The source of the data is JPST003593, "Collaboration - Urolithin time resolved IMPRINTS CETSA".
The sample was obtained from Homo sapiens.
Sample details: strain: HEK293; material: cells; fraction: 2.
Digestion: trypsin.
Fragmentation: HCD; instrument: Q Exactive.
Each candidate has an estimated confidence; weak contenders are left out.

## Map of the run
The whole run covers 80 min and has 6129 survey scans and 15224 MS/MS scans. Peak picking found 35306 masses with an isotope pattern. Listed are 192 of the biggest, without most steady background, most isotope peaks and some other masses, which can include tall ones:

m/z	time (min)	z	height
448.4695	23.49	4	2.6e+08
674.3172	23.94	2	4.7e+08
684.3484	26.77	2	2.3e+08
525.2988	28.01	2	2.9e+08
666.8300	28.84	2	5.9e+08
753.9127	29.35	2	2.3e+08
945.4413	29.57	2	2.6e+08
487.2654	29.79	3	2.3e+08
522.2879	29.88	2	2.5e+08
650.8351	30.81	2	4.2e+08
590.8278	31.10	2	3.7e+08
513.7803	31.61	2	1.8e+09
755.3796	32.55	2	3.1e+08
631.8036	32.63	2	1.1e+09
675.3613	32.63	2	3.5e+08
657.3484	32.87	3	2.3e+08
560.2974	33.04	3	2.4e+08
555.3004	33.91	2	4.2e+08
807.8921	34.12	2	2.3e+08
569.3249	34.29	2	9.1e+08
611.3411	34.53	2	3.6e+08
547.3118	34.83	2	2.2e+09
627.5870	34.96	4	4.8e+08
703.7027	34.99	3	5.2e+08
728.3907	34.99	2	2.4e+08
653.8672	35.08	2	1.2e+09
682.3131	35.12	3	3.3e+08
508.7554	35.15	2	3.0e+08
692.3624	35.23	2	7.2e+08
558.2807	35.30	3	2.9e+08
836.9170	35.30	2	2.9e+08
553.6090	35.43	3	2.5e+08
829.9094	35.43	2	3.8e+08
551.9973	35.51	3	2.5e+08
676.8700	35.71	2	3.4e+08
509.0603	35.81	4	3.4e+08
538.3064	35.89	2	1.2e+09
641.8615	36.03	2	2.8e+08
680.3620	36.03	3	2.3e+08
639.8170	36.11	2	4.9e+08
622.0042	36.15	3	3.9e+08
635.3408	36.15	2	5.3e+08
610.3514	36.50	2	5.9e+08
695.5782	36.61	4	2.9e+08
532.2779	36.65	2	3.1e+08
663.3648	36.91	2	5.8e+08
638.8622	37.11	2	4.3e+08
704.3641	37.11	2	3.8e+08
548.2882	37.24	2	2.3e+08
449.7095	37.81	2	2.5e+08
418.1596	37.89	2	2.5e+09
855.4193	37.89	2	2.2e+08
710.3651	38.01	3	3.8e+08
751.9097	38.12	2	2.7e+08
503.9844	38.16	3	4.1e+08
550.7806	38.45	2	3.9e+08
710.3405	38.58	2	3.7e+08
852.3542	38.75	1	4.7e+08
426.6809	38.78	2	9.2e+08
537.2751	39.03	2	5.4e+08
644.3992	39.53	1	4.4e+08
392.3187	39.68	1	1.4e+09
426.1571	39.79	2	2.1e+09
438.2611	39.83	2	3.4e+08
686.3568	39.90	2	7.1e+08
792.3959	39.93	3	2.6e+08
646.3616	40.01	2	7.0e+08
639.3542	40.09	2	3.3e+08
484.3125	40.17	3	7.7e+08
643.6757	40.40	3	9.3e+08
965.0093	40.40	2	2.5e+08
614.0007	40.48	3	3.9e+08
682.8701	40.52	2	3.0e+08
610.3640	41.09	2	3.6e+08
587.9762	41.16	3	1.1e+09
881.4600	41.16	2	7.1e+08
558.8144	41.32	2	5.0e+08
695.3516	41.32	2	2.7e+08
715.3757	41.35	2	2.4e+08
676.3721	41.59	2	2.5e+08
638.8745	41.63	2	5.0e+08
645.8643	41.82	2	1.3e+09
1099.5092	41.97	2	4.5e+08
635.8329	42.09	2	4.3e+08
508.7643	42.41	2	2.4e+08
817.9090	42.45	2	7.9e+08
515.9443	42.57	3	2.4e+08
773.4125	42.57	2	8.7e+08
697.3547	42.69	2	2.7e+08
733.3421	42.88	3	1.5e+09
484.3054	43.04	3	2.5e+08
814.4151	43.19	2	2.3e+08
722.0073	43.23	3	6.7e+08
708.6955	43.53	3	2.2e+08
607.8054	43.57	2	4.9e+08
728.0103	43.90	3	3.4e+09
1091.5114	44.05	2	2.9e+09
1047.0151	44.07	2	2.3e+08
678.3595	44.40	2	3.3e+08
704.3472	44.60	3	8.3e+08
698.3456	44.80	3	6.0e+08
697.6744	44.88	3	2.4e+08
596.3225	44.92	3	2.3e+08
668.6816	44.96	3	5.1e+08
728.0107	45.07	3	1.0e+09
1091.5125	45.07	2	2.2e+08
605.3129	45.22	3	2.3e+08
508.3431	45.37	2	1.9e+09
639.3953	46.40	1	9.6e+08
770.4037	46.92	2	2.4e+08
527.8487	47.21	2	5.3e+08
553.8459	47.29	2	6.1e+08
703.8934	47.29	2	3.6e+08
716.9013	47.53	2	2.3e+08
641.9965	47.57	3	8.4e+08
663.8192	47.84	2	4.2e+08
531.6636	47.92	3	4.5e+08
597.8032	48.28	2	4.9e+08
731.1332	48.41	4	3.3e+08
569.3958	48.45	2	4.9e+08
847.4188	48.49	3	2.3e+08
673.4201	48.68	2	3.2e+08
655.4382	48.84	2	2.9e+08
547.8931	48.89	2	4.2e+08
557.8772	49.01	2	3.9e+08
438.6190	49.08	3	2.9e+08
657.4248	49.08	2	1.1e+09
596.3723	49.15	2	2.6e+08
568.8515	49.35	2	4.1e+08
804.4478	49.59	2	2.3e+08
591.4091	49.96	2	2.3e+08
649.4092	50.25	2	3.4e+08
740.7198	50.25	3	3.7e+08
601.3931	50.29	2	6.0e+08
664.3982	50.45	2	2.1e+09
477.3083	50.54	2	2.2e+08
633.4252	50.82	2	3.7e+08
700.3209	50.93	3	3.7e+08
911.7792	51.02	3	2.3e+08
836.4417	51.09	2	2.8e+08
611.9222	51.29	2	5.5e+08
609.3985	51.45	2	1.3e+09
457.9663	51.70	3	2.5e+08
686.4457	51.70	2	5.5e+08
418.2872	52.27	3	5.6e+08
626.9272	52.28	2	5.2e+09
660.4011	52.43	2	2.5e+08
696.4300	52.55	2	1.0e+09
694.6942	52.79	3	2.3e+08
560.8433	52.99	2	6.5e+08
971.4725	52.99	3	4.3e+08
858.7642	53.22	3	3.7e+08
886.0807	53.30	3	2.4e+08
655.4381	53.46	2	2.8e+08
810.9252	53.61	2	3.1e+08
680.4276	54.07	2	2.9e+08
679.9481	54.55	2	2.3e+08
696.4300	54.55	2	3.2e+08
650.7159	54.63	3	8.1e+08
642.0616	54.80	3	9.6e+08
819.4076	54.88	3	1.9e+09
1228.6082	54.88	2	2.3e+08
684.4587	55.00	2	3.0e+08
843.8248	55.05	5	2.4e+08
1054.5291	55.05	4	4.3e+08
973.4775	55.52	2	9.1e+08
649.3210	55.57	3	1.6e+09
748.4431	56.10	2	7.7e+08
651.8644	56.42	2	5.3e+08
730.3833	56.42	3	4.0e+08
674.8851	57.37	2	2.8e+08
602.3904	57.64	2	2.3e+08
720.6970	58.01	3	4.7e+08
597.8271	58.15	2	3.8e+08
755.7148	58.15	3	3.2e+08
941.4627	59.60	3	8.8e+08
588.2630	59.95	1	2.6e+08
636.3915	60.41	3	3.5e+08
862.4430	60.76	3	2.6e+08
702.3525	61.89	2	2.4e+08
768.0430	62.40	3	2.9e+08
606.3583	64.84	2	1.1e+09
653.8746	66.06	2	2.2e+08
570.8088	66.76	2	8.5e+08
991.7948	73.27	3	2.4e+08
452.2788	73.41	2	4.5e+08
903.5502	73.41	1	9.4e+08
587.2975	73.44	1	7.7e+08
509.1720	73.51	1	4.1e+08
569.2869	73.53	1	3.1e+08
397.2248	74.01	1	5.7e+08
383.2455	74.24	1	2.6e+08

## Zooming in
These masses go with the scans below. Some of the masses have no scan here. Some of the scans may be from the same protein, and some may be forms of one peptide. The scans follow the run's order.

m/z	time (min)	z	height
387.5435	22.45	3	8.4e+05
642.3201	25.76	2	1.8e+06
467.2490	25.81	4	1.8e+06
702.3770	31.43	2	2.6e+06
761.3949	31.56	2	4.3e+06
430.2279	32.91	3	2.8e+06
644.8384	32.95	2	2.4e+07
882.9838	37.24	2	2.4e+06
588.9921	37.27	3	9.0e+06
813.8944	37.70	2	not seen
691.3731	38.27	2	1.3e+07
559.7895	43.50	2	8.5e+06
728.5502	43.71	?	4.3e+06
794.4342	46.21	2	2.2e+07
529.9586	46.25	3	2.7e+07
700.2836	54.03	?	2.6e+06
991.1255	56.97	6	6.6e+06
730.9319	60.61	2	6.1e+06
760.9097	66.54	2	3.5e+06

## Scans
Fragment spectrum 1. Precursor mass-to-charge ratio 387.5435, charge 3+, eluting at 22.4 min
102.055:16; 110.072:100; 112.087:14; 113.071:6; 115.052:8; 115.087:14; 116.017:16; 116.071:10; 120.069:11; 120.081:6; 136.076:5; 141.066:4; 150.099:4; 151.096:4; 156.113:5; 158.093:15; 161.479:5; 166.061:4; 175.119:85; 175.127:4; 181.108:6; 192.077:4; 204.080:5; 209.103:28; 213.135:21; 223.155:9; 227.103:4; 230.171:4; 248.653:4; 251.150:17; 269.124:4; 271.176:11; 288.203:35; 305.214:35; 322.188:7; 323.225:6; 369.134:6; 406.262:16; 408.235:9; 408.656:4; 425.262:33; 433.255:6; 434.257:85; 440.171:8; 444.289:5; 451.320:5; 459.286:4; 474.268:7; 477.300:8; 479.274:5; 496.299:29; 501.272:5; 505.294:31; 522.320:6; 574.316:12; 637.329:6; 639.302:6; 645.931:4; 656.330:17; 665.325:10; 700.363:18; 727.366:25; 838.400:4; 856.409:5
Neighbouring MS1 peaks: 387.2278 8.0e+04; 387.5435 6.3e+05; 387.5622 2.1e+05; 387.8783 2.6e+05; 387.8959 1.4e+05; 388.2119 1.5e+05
Sequence: [TMTpro]-EAC[Carbamidomethyl]AHLR
Match confidence: 99%
Annotated peaks:
102.055 Imm-E
110.072 Imm-H
112.087 Imm-R-NH3
158.093 y1-NH3
175.119 y1
181.108 internal-AH-CO
209.103 internal-AH
213.135 y3++
223.155 internal-HL-CO
248.653 y4++
251.150 internal-HL
271.176 y2-NH3
288.203 y2
305.214 intact tag
322.188 internal-AHL
369.134 internal-C[Carbamidomethyl]AH
406.262 a1
408.235 y3-NH3
425.262 y3
434.257 b1
440.171 internal-AC[Carbamidomethyl]AH
477.300 a2
479.274 y4-NH3
496.299 y4
505.294 b2
637.329 a3
639.302 y5-NH3
656.330 y5
665.325 b3
727.366 y6

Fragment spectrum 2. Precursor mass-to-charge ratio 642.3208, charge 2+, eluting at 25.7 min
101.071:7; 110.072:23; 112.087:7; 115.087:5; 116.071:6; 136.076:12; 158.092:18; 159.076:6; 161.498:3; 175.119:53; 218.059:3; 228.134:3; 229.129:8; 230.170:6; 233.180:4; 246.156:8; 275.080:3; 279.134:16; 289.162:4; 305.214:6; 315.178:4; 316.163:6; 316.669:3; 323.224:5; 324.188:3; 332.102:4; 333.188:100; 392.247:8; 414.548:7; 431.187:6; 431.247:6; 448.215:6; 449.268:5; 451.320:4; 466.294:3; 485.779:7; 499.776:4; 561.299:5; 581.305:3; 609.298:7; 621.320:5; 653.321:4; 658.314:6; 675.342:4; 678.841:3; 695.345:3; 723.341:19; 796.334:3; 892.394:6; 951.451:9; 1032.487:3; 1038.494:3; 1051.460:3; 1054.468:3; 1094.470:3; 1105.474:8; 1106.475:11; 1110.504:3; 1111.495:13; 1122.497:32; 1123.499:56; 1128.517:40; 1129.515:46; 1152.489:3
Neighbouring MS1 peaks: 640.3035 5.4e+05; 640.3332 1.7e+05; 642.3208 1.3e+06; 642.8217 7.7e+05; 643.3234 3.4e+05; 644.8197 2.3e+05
Sequence: [TMTpro]-SGC[Carbamidomethyl]NLDSAR
Match confidence: 99%
Annotated peaks:
112.087 Imm-R-NH3
158.092 y1-NH3
159.076 internal-SA
175.119 y1
218.059 internal-GC[Carbamidomethyl]
228.134 internal-NL
229.129 y2-NH3
246.156 y2
275.080 internal-C[Carbamidomethyl]N
305.214 intact tag
315.178 y3-H2O
316.163 y3-NH3
332.102 internal-GC[Carbamidomethyl]N
333.188 y3
392.247 b1
431.187 y4-NH3
448.215 y4
449.268 b2
561.299 y5
581.305 a3
609.298 b3
658.314 y6-NH3
675.342 y6
695.345 a4
723.341 b4
892.394 y8
951.451 b6
1038.494 b7

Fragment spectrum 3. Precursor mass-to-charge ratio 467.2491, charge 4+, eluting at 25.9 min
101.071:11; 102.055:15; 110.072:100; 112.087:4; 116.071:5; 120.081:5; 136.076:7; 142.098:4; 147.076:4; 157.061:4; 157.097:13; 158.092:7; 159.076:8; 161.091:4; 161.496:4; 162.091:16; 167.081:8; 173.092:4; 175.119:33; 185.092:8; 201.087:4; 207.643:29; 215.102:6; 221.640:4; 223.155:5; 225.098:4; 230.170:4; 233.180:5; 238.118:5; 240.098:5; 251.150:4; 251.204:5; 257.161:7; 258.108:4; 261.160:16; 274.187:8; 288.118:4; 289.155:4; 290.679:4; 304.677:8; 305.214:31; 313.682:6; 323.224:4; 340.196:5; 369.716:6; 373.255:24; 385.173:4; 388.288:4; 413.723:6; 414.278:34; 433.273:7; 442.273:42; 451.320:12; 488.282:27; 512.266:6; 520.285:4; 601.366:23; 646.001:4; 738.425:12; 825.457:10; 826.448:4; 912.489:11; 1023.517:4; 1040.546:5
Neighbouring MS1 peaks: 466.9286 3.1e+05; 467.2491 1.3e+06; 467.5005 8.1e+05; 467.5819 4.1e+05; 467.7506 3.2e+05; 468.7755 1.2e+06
Sequence: [TMTpro]-HPSAEQSSHIDVVR
Match confidence: 99%
Annotated peaks:
101.071 Imm-Q
102.055 Imm-E
110.072 Imm-H
112.087 Imm-R-NH3
157.097 internal-PS-CO
158.092 y1-NH3
159.076 internal-SA
167.081 internal-PS-H2O
173.092 internal-AE-CO
175.119 y1
185.092 internal-PS
201.087 internal-AE
215.102 internal-DV
221.640 b1++
223.155 internal-HI-CO
225.098 internal-SH
240.098 internal-EQ-H2O
251.150 internal-HI
257.161 y2-NH3
258.108 internal-EQ
261.160 b2-H2O++
274.187 y2
288.118 internal-SAE
304.677 b3-H2O++
305.214 intact tag
313.682 b3++
340.196 b4-H2O++
369.716 y6++
373.255 y3
385.173 internal-PSAE
413.723 b5++
414.278 a1
442.273 b1
488.282 y4
512.266 b7-H2O++
601.366 y5
738.425 y6
825.457 y7
912.489 y8
1023.517 b7-H2O
1040.546 y9

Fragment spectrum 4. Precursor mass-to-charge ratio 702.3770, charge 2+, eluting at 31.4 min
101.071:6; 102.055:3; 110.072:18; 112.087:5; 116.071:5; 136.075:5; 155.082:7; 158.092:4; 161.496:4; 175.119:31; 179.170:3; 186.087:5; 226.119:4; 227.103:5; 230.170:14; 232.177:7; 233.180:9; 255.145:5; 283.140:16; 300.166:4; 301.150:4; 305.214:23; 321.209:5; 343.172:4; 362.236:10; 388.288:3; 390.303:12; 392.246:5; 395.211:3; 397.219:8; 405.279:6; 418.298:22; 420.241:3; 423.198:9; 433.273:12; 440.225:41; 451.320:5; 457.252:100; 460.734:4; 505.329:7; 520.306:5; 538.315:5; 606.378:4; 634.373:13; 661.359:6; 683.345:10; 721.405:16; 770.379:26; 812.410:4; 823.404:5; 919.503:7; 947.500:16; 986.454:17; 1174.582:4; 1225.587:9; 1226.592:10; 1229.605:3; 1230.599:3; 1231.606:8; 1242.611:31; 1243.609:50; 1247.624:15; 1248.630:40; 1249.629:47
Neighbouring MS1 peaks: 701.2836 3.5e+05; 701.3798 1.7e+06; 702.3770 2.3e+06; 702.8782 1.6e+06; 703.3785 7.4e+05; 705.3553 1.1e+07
Sequence: [TMTpro]-ISESPEPGQR
Match confidence: 99%
Annotated peaks:
101.071 Imm-Q
102.055 Imm-E
112.087 Imm-R-NH3
155.082 internal-PG
158.092 y1-NH3
175.119 y1
186.087 internal-GQ
227.103 internal-PE
283.140 internal-PGQ
305.214 intact tag
343.172 y3-NH3
390.303 a1
418.298 b1
440.225 y4-NH3
457.252 y4
505.329 b2
606.378 a3
634.373 b3
683.345 y6
721.405 b4
770.379 y7
919.503 a6
947.500 b6
986.454 y9

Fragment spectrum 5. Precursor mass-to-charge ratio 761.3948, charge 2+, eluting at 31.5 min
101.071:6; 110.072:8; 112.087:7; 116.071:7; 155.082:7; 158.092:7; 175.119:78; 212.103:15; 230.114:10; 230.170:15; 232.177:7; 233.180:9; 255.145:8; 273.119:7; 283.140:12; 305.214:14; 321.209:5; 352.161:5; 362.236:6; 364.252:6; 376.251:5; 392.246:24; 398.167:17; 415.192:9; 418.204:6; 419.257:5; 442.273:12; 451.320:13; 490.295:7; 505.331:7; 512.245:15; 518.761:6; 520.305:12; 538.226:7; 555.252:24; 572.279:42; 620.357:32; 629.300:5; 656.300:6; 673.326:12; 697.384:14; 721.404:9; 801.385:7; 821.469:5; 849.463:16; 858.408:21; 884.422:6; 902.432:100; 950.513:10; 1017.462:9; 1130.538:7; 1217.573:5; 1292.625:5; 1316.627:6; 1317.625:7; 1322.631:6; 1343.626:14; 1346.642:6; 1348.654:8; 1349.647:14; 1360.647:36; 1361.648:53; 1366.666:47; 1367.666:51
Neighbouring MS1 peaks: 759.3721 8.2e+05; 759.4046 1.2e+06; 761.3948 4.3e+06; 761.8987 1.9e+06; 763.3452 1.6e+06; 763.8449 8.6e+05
Sequence: [TMTpro]-SIDTQTPGGADR
Match confidence: 99%
Annotated peaks:
101.071 Imm-Q
112.087 Imm-R-NH3
155.082 internal-PG
158.092 y1-NH3
175.119 y1
212.103 internal-PGG
230.114 internal-TQ
273.119 y2-NH3
283.140 internal-PGGA
305.214 intact tag
364.252 a1
392.246 b1
398.167 internal-PGGAD
418.204 y4
505.331 b2
555.252 y6-NH3
572.279 y6
620.357 b3
656.300 y7-NH3
673.326 y7
721.404 b4
801.385 y8
821.469 a5
849.463 b5
884.422 y9-H2O
902.432 y9
950.513 b6
1017.462 y10
1130.538 y11

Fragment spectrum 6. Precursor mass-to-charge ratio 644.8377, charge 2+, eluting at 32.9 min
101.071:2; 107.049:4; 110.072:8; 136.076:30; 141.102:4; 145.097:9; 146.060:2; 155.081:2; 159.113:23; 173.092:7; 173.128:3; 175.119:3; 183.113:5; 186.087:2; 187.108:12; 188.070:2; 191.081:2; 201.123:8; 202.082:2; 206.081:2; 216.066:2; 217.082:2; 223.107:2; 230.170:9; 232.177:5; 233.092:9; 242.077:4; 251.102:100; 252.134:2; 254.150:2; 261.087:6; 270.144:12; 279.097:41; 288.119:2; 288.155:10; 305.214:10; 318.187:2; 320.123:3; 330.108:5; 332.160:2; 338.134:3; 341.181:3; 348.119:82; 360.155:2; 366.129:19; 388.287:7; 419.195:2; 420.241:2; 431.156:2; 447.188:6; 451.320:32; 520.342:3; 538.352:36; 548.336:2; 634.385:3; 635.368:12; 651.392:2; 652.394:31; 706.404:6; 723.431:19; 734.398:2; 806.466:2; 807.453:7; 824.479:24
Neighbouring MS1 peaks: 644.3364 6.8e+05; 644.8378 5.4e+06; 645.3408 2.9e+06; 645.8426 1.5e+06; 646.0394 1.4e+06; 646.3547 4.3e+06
Sequence: DYSVTANSK[TMTpro]
Match confidence: 99%
Annotated peaks:
136.076 Imm-Y
145.097 internal-TA-CO
155.081 internal-TA-H2O
159.113 internal-SV-CO
173.092 internal-TA
173.128 internal-VT-CO
183.113 internal-VT-H2O
186.087 internal-AN
187.108 internal-SV
201.123 internal-VT
202.082 internal-NS
251.102 a2
261.087 b2-H2O
270.144 internal-SVT-H2O
279.097 b2
288.155 internal-SVT
305.214 intact tag
338.134 a3
348.119 b3-H2O
366.129 b3
447.188 b4-H2O
451.320 y1
520.342 y2-H2O
538.352 y2
634.385 y3-H2O
635.368 y3-NH3
652.394 y3
706.404 y4-NH3
723.431 y4
806.466 y5-H2O
807.453 y5-NH3
824.479 y5

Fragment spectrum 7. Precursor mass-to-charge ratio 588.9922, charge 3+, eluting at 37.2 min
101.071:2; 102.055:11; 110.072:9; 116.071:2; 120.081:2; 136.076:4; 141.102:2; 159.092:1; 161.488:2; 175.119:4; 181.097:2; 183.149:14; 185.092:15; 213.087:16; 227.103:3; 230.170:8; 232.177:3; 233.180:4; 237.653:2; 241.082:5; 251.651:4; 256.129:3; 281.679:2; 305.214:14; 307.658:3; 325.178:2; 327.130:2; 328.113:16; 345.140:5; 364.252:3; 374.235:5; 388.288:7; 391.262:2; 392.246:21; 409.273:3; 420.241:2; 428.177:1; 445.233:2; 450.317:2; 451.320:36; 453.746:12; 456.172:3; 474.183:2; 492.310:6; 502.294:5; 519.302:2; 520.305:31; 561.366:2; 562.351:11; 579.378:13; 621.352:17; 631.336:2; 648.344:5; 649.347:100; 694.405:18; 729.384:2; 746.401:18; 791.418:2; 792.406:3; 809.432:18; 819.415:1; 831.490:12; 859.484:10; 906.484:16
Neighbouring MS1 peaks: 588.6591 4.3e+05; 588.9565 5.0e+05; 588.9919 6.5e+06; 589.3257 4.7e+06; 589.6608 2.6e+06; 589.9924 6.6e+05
Sequence: [TMTpro]-SQEPIPDDQK[TMTpro]
Match confidence: 99%
Annotated peaks:
101.071 Imm-Q
102.055 Imm-E
185.092 internal-PD-CO
213.087 internal-PD
227.103 internal-EP
281.679 y2-NH3++
305.214 intact tag
328.113 internal-PDD
364.252 a1
392.246 b1
445.233 y5-NH3++
451.320 y1
453.746 y5++
456.172 internal-PDDQ
492.310 a2
502.294 b2-H2O
520.305 b2
561.366 y2-H2O
562.351 y2-NH3
579.378 y2
621.352 a3
631.336 b3-H2O
649.347 b3
694.405 y3
746.401 b4
791.418 y4-H2O
792.406 y4-NH3
809.432 y4
831.490 a5
859.484 b5
906.484 y5

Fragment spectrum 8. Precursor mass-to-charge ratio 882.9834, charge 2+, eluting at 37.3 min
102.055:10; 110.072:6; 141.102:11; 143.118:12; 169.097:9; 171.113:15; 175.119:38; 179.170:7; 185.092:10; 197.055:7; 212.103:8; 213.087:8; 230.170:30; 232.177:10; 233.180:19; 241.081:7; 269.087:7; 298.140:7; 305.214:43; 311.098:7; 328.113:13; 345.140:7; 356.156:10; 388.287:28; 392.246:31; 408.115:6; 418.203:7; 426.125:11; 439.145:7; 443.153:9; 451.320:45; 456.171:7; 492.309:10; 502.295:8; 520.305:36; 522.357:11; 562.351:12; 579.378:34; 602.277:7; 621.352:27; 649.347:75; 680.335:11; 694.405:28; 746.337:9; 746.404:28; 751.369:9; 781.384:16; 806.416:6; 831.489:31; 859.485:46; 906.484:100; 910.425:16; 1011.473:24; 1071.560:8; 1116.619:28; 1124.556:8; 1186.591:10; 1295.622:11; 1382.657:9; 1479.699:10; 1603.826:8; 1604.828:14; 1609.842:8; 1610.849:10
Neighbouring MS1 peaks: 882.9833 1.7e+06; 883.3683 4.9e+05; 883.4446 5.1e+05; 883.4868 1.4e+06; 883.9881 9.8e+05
The same neutral mass as scan 7, at another charge and at about the same time. The peaks in common include that scan's b2, b3, b4, b5, y1, y2, y3 and y5.
Sequence: [TMTpro]-SQEPIPDDQK[TMTpro]
Match confidence: 99%
Annotated peaks:
102.055 Imm-E
185.092 internal-PD-CO
213.087 internal-PD
305.214 intact tag
328.113 internal-PDD
392.246 b1
451.320 y1
456.171 internal-PDDQ
492.309 a2
502.295 b2-H2O
520.305 b2
562.351 y2-NH3
579.378 y2
621.352 a3
649.347 b3
694.405 y3
746.404 b4
831.489 a5
859.485 b5
906.484 y5
1071.560 b7
1116.619 y7
1186.591 b8

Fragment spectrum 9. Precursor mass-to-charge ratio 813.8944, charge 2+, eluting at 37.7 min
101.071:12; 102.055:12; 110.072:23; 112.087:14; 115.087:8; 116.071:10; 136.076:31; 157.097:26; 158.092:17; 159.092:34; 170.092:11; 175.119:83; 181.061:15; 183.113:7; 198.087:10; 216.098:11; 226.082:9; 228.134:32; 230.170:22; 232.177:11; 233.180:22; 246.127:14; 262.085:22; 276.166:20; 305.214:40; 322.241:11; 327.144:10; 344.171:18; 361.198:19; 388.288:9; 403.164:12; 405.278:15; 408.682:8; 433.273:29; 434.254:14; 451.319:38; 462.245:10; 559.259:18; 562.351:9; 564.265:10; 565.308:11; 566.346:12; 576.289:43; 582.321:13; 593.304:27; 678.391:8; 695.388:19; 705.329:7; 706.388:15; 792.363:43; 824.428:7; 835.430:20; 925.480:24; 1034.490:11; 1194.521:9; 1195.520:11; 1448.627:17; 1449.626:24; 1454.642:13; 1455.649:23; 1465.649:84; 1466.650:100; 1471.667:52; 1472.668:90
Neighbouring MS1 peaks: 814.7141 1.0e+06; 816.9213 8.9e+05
Sequence: [TMTpro]-QC[Carbamidomethyl]IESENTWR
Match confidence: 99%
Annotated peaks:
101.071 Imm-Q
102.055 Imm-E
112.087 Imm-R-NH3
158.092 y1-NH3
159.092 Imm-W
175.119 y1
305.214 intact tag
344.171 y2-NH3
361.198 y2
403.164 internal-C[Carbamidomethyl]IE
405.278 a1
433.273 b1
462.245 y3
559.259 y4-NH3
565.308 a2
576.289 y4
593.304 b2
678.391 a3
705.329 y5
706.388 b3
792.363 y6
835.430 b4
1034.490 y8
1194.521 y9
1195.520 y9 iso1

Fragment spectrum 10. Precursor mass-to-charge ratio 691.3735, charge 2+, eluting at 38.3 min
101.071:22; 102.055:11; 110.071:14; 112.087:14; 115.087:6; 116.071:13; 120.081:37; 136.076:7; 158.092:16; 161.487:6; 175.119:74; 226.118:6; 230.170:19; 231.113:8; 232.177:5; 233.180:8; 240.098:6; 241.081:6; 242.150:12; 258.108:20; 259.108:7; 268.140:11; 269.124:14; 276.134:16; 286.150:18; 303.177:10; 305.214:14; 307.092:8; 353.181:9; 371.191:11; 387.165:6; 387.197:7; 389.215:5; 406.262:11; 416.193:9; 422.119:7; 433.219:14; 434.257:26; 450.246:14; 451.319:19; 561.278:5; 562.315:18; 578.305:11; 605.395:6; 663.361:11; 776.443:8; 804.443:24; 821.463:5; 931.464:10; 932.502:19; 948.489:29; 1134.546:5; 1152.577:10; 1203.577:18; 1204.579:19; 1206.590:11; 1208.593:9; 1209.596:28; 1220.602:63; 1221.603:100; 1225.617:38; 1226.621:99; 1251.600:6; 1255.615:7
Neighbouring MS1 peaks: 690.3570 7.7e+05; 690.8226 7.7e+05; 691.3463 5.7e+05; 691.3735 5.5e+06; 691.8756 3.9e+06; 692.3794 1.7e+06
Sequence: [TMTpro]-EQELQFQR
Match confidence: 99%
Annotated peaks:
101.071 Imm-Q
102.055 Imm-E
112.087 Imm-R-NH3
120.081 Imm-F
158.092 y1-NH3
175.119 y1
286.150 y2-NH3
303.177 y2
305.214 intact tag
353.181 internal-QEL-H2O
371.191 internal-QEL
389.215 internal-LQF
406.262 a1
433.219 y3-NH3
434.257 b1
450.246 y3
561.278 y4-NH3
562.315 b2
578.305 y4
663.361 a3
776.443 a4
804.443 b4
931.464 y7-NH3
932.502 b5
948.489 y7

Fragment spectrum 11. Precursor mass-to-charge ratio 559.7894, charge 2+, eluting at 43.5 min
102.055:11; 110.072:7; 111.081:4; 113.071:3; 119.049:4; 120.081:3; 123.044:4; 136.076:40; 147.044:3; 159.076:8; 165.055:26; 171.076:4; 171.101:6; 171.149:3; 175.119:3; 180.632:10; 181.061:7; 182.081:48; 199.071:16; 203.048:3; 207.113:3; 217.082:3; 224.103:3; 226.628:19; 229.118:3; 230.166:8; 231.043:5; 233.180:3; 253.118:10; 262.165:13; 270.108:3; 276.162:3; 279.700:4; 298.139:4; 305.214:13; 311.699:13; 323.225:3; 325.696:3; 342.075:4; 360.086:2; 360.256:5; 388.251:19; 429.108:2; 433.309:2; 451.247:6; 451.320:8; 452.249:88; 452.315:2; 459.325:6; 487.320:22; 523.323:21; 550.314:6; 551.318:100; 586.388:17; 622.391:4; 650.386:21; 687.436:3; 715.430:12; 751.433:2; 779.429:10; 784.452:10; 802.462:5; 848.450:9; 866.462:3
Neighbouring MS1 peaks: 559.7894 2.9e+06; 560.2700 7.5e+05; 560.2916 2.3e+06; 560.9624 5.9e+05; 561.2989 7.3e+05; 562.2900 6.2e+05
Sequence: [TMTpro]-M[Oxidation]VVESAY
Match confidence: 99%
Annotated peaks:
102.055 Imm-E
136.076 Imm-Y
159.076 internal-SA
182.081 y1
199.071 internal-ES-H2O
217.082 internal-ES
229.118 internal-VE
253.118 y2
305.214 intact tag
452.249 b1
487.320 b2-CH4SO
523.323 a2
551.318 b2
586.388 b3-CH4SO
622.391 a3
650.386 b3
715.430 b4-CH4SO
751.433 a4
779.429 b4
802.462 b5-CH4SO
848.450 b5-H2O
866.462 b5

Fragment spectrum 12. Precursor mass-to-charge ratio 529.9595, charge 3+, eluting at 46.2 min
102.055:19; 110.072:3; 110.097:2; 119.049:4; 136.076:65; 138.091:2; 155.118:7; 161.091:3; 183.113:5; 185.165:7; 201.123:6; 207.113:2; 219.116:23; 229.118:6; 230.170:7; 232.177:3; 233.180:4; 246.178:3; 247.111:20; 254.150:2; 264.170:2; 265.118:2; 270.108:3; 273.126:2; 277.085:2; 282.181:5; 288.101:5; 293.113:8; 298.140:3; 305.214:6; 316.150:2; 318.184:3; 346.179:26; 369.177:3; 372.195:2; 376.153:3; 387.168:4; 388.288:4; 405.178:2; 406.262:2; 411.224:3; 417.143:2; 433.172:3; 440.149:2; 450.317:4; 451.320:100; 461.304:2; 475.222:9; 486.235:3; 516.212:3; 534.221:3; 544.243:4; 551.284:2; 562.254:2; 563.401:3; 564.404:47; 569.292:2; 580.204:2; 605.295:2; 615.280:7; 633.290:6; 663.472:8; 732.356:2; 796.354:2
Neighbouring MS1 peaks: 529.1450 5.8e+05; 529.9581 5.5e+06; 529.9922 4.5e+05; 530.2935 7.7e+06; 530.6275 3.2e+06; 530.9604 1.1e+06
Sequence: M[Oxidation]VVESAYEVIK[TMTpro]
Match confidence: 99%
Annotated peaks:
102.055 Imm-E
136.076 Imm-Y
183.113 b2-CH4SO
201.123 internal-VE-CO
219.116 a2
229.118 internal-VE
247.111 b2
265.118 internal-YE-CO
282.181 b3-CH4SO
293.113 internal-YE
298.140 internal-VES-H2O
305.214 intact tag
316.150 internal-VES
318.184 a3
346.179 b3
411.224 b4-CH4SO
451.320 y1
475.222 b4
544.243 b5-H2O
562.254 b5
564.404 y2
569.292 b6-CH4SO
605.295 a6
615.280 b6-H2O
633.290 b6
663.472 y3
732.356 b7-CH4SO
796.354 b7

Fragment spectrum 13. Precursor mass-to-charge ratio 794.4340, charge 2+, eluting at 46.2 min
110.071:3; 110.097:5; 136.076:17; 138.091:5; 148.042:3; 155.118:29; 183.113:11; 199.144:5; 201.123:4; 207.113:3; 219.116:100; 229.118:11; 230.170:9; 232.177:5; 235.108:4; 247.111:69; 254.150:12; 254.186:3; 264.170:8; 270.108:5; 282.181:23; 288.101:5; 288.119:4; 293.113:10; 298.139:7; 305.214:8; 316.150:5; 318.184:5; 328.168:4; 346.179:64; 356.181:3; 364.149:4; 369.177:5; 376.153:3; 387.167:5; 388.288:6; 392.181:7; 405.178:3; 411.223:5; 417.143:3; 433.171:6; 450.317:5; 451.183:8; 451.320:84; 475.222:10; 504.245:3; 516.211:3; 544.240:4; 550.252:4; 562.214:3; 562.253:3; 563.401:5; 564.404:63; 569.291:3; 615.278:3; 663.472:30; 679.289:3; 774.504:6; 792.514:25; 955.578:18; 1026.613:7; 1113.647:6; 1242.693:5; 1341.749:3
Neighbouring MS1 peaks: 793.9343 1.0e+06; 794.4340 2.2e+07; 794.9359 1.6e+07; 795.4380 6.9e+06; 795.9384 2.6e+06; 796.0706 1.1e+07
The same neutral mass as scan 12, in a different charge state and at about the same time. The peaks in common include that scan's b2, b3, b4, b5, y1, y2 and y3.
Sequence: M[Oxidation]VVESAYEVIK[TMTpro]
Match confidence: 99%
Annotated peaks:
136.076 Imm-Y
183.113 b2-CH4SO
199.144 internal-VV
201.123 internal-VE-CO
207.113 internal-AY-CO
219.116 a2
229.118 internal-VE
235.108 internal-AY
247.111 b2
270.108 internal-ESA-H2O
282.181 b3-CH4SO
288.119 internal-ESA
293.113 internal-YE
298.139 internal-VES-H2O
305.214 intact tag
316.150 internal-VES
318.184 a3
328.168 b3-H2O
346.179 b3
364.149 internal-AYE
392.181 internal-YEV
411.223 b4-CH4SO
451.183 internal-ESAY
451.320 y1
475.222 b4
544.240 b5-H2O
562.253 b5
564.404 y2
569.291 b6-CH4SO
615.278 b6-H2O
663.472 y3
774.504 y4-H2O
792.514 y4
955.578 y5
1026.613 y6
1113.647 y7
1242.693 y8
1341.749 y9

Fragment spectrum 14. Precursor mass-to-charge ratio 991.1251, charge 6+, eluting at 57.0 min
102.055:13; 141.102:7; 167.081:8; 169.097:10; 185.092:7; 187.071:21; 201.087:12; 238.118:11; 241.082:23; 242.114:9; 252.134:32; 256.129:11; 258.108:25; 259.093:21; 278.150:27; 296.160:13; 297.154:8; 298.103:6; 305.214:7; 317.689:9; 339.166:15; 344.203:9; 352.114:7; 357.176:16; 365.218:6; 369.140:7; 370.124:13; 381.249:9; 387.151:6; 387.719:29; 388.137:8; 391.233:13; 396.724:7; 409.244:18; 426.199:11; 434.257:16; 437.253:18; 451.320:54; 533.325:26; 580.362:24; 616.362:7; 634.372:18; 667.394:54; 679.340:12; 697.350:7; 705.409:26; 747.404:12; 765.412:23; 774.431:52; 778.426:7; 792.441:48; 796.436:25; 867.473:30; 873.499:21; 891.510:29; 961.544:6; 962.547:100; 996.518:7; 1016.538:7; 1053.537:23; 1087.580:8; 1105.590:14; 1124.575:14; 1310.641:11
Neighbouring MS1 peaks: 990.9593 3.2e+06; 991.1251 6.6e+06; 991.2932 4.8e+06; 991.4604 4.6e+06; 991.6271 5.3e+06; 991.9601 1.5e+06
Sequence: no peptide assigned

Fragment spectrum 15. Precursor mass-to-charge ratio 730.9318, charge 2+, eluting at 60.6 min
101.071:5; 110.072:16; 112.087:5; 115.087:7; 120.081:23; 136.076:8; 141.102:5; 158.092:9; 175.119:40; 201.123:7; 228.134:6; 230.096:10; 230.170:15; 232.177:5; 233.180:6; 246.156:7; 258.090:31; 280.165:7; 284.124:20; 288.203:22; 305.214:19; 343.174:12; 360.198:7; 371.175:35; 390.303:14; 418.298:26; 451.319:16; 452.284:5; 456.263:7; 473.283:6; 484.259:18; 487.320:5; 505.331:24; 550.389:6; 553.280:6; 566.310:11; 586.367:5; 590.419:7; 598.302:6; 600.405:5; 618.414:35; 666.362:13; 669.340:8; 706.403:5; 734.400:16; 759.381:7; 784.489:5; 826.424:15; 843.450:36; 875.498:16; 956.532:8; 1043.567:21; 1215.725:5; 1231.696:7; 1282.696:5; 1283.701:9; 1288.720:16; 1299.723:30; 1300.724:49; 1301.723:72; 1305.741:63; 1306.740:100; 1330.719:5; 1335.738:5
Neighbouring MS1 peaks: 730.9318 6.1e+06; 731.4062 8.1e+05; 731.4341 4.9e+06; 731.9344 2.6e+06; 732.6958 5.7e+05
Sequence: [TMTpro]-LSLPC[Carbamidomethyl]ILNAR
Match confidence: 99%
Annotated peaks:
112.087 Imm-R-NH3
158.092 y1-NH3
175.119 y1
246.156 y2
305.214 intact tag
343.174 y3-NH3
360.198 y3
371.175 internal-LPC[Carbamidomethyl]
390.303 a1
418.298 b1
473.283 y4
484.259 internal-LPC[Carbamidomethyl]I
487.320 b2-H2O
505.331 b2
586.367 y5
590.419 a3
598.302 internal-PC[Carbamidomethyl]ILN
600.405 b3-H2O
618.414 b3
669.340 internal-PC[Carbamidomethyl]ILNA
826.424 y7-NH3
843.450 y7
875.498 b5
956.532 y8
1043.567 y9

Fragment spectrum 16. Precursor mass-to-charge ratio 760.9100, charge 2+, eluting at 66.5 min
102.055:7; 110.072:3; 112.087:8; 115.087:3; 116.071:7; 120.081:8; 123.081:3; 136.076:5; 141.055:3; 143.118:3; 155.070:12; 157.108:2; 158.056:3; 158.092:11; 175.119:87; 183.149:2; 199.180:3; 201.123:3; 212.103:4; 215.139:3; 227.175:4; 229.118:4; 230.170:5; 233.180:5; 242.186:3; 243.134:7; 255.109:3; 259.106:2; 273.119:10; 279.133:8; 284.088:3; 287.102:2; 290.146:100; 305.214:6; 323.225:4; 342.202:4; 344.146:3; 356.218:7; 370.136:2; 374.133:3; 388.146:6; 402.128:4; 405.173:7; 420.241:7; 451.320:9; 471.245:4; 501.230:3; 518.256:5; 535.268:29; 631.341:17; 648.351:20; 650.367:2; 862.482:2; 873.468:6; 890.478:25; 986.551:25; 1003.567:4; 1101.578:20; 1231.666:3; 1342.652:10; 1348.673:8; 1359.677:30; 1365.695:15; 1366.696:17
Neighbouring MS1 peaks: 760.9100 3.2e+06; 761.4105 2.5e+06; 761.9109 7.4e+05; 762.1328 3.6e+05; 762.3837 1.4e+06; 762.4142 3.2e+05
Sequence: [TMTpro]-DDILEILDDR
Match confidence: 99%
Annotated peaks:
102.055 Imm-E
112.087 Imm-R-NH3
157.108 y1-H2O
158.092 y1-NH3
175.119 y1
199.180 internal-IL-CO
201.123 internal-DI-CO
215.139 internal-LE-CO
227.175 internal-IL
229.118 internal-DI
243.134 internal-LE
273.119 y2-NH3
290.146 y2
305.214 intact tag
342.202 internal-DIL
344.146 internal-LDD
356.218 internal-ILE
388.146 y3-NH3
405.173 y3
420.241 b1
471.245 internal-DILE
501.230 y4-NH3
518.256 y4
535.268 b2
631.341 y5
648.351 b3
862.482 a5
873.468 y7
890.478 b5
986.551 y8
1003.567 b6
1101.578 y9
1231.666 b8

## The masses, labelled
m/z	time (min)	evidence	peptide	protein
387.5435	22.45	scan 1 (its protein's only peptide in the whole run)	[TMTpro]-EAC[Carbamidomethyl]AHLR	PDXP (rests on one peptide)
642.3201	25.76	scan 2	[TMTpro]-SGC[Carbamidomethyl]NLDSAR	LDHB (or a close relative)
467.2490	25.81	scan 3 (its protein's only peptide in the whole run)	[TMTpro]-HPSAEQSSHIDVVR	VIRMA (rests on one peptide)
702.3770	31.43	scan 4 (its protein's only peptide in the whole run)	[TMTpro]-ISESPEPGQR	BACH1 (rests on one peptide)
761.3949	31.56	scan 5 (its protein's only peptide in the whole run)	[TMTpro]-SIDTQTPGGADR	FAM117B (rests on one peptide)
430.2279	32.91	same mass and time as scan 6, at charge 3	DYSVTANSK[TMTpro]	LDHB
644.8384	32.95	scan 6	DYSVTANSK[TMTpro]	LDHB
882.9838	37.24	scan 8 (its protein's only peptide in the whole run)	[TMTpro]-SQEPIPDDQK[TMTpro]	MTDH (rests on one peptide)
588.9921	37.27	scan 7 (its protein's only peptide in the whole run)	[TMTpro]-SQEPIPDDQK[TMTpro]	MTDH (rests on one peptide)
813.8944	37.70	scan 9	[TMTpro]-QC[Carbamidomethyl]IESENTWR	HECTD1
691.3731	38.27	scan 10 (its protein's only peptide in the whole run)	[TMTpro]-EQELQFQR	PKP4 (rests on one peptide)
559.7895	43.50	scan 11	[TMTpro]-M[Oxidation]VVESAY	LDHB
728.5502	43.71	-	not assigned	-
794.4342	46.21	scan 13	M[Oxidation]VVESAYEVIK[TMTpro]	LDHB
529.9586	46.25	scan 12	M[Oxidation]VVESAYEVIK[TMTpro]	LDHB
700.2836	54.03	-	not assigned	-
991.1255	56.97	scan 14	not assigned	-
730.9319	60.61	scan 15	[TMTpro]-LSLPC[Carbamidomethyl]ILNAR	LDHB
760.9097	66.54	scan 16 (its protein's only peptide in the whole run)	[TMTpro]-DDILEILDDR	EPS8 (rests on one peptide)

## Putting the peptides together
- Scans 2, 6, 11, 12, 13 and 15: 5 peptides of L-lactate dehydrogenase B chain (LDHB, P07195). These scans cover residues 83-91, 162-170, 234-244 and 290-299 of its 334 residues. 1 of the peptides could also come from a close relative.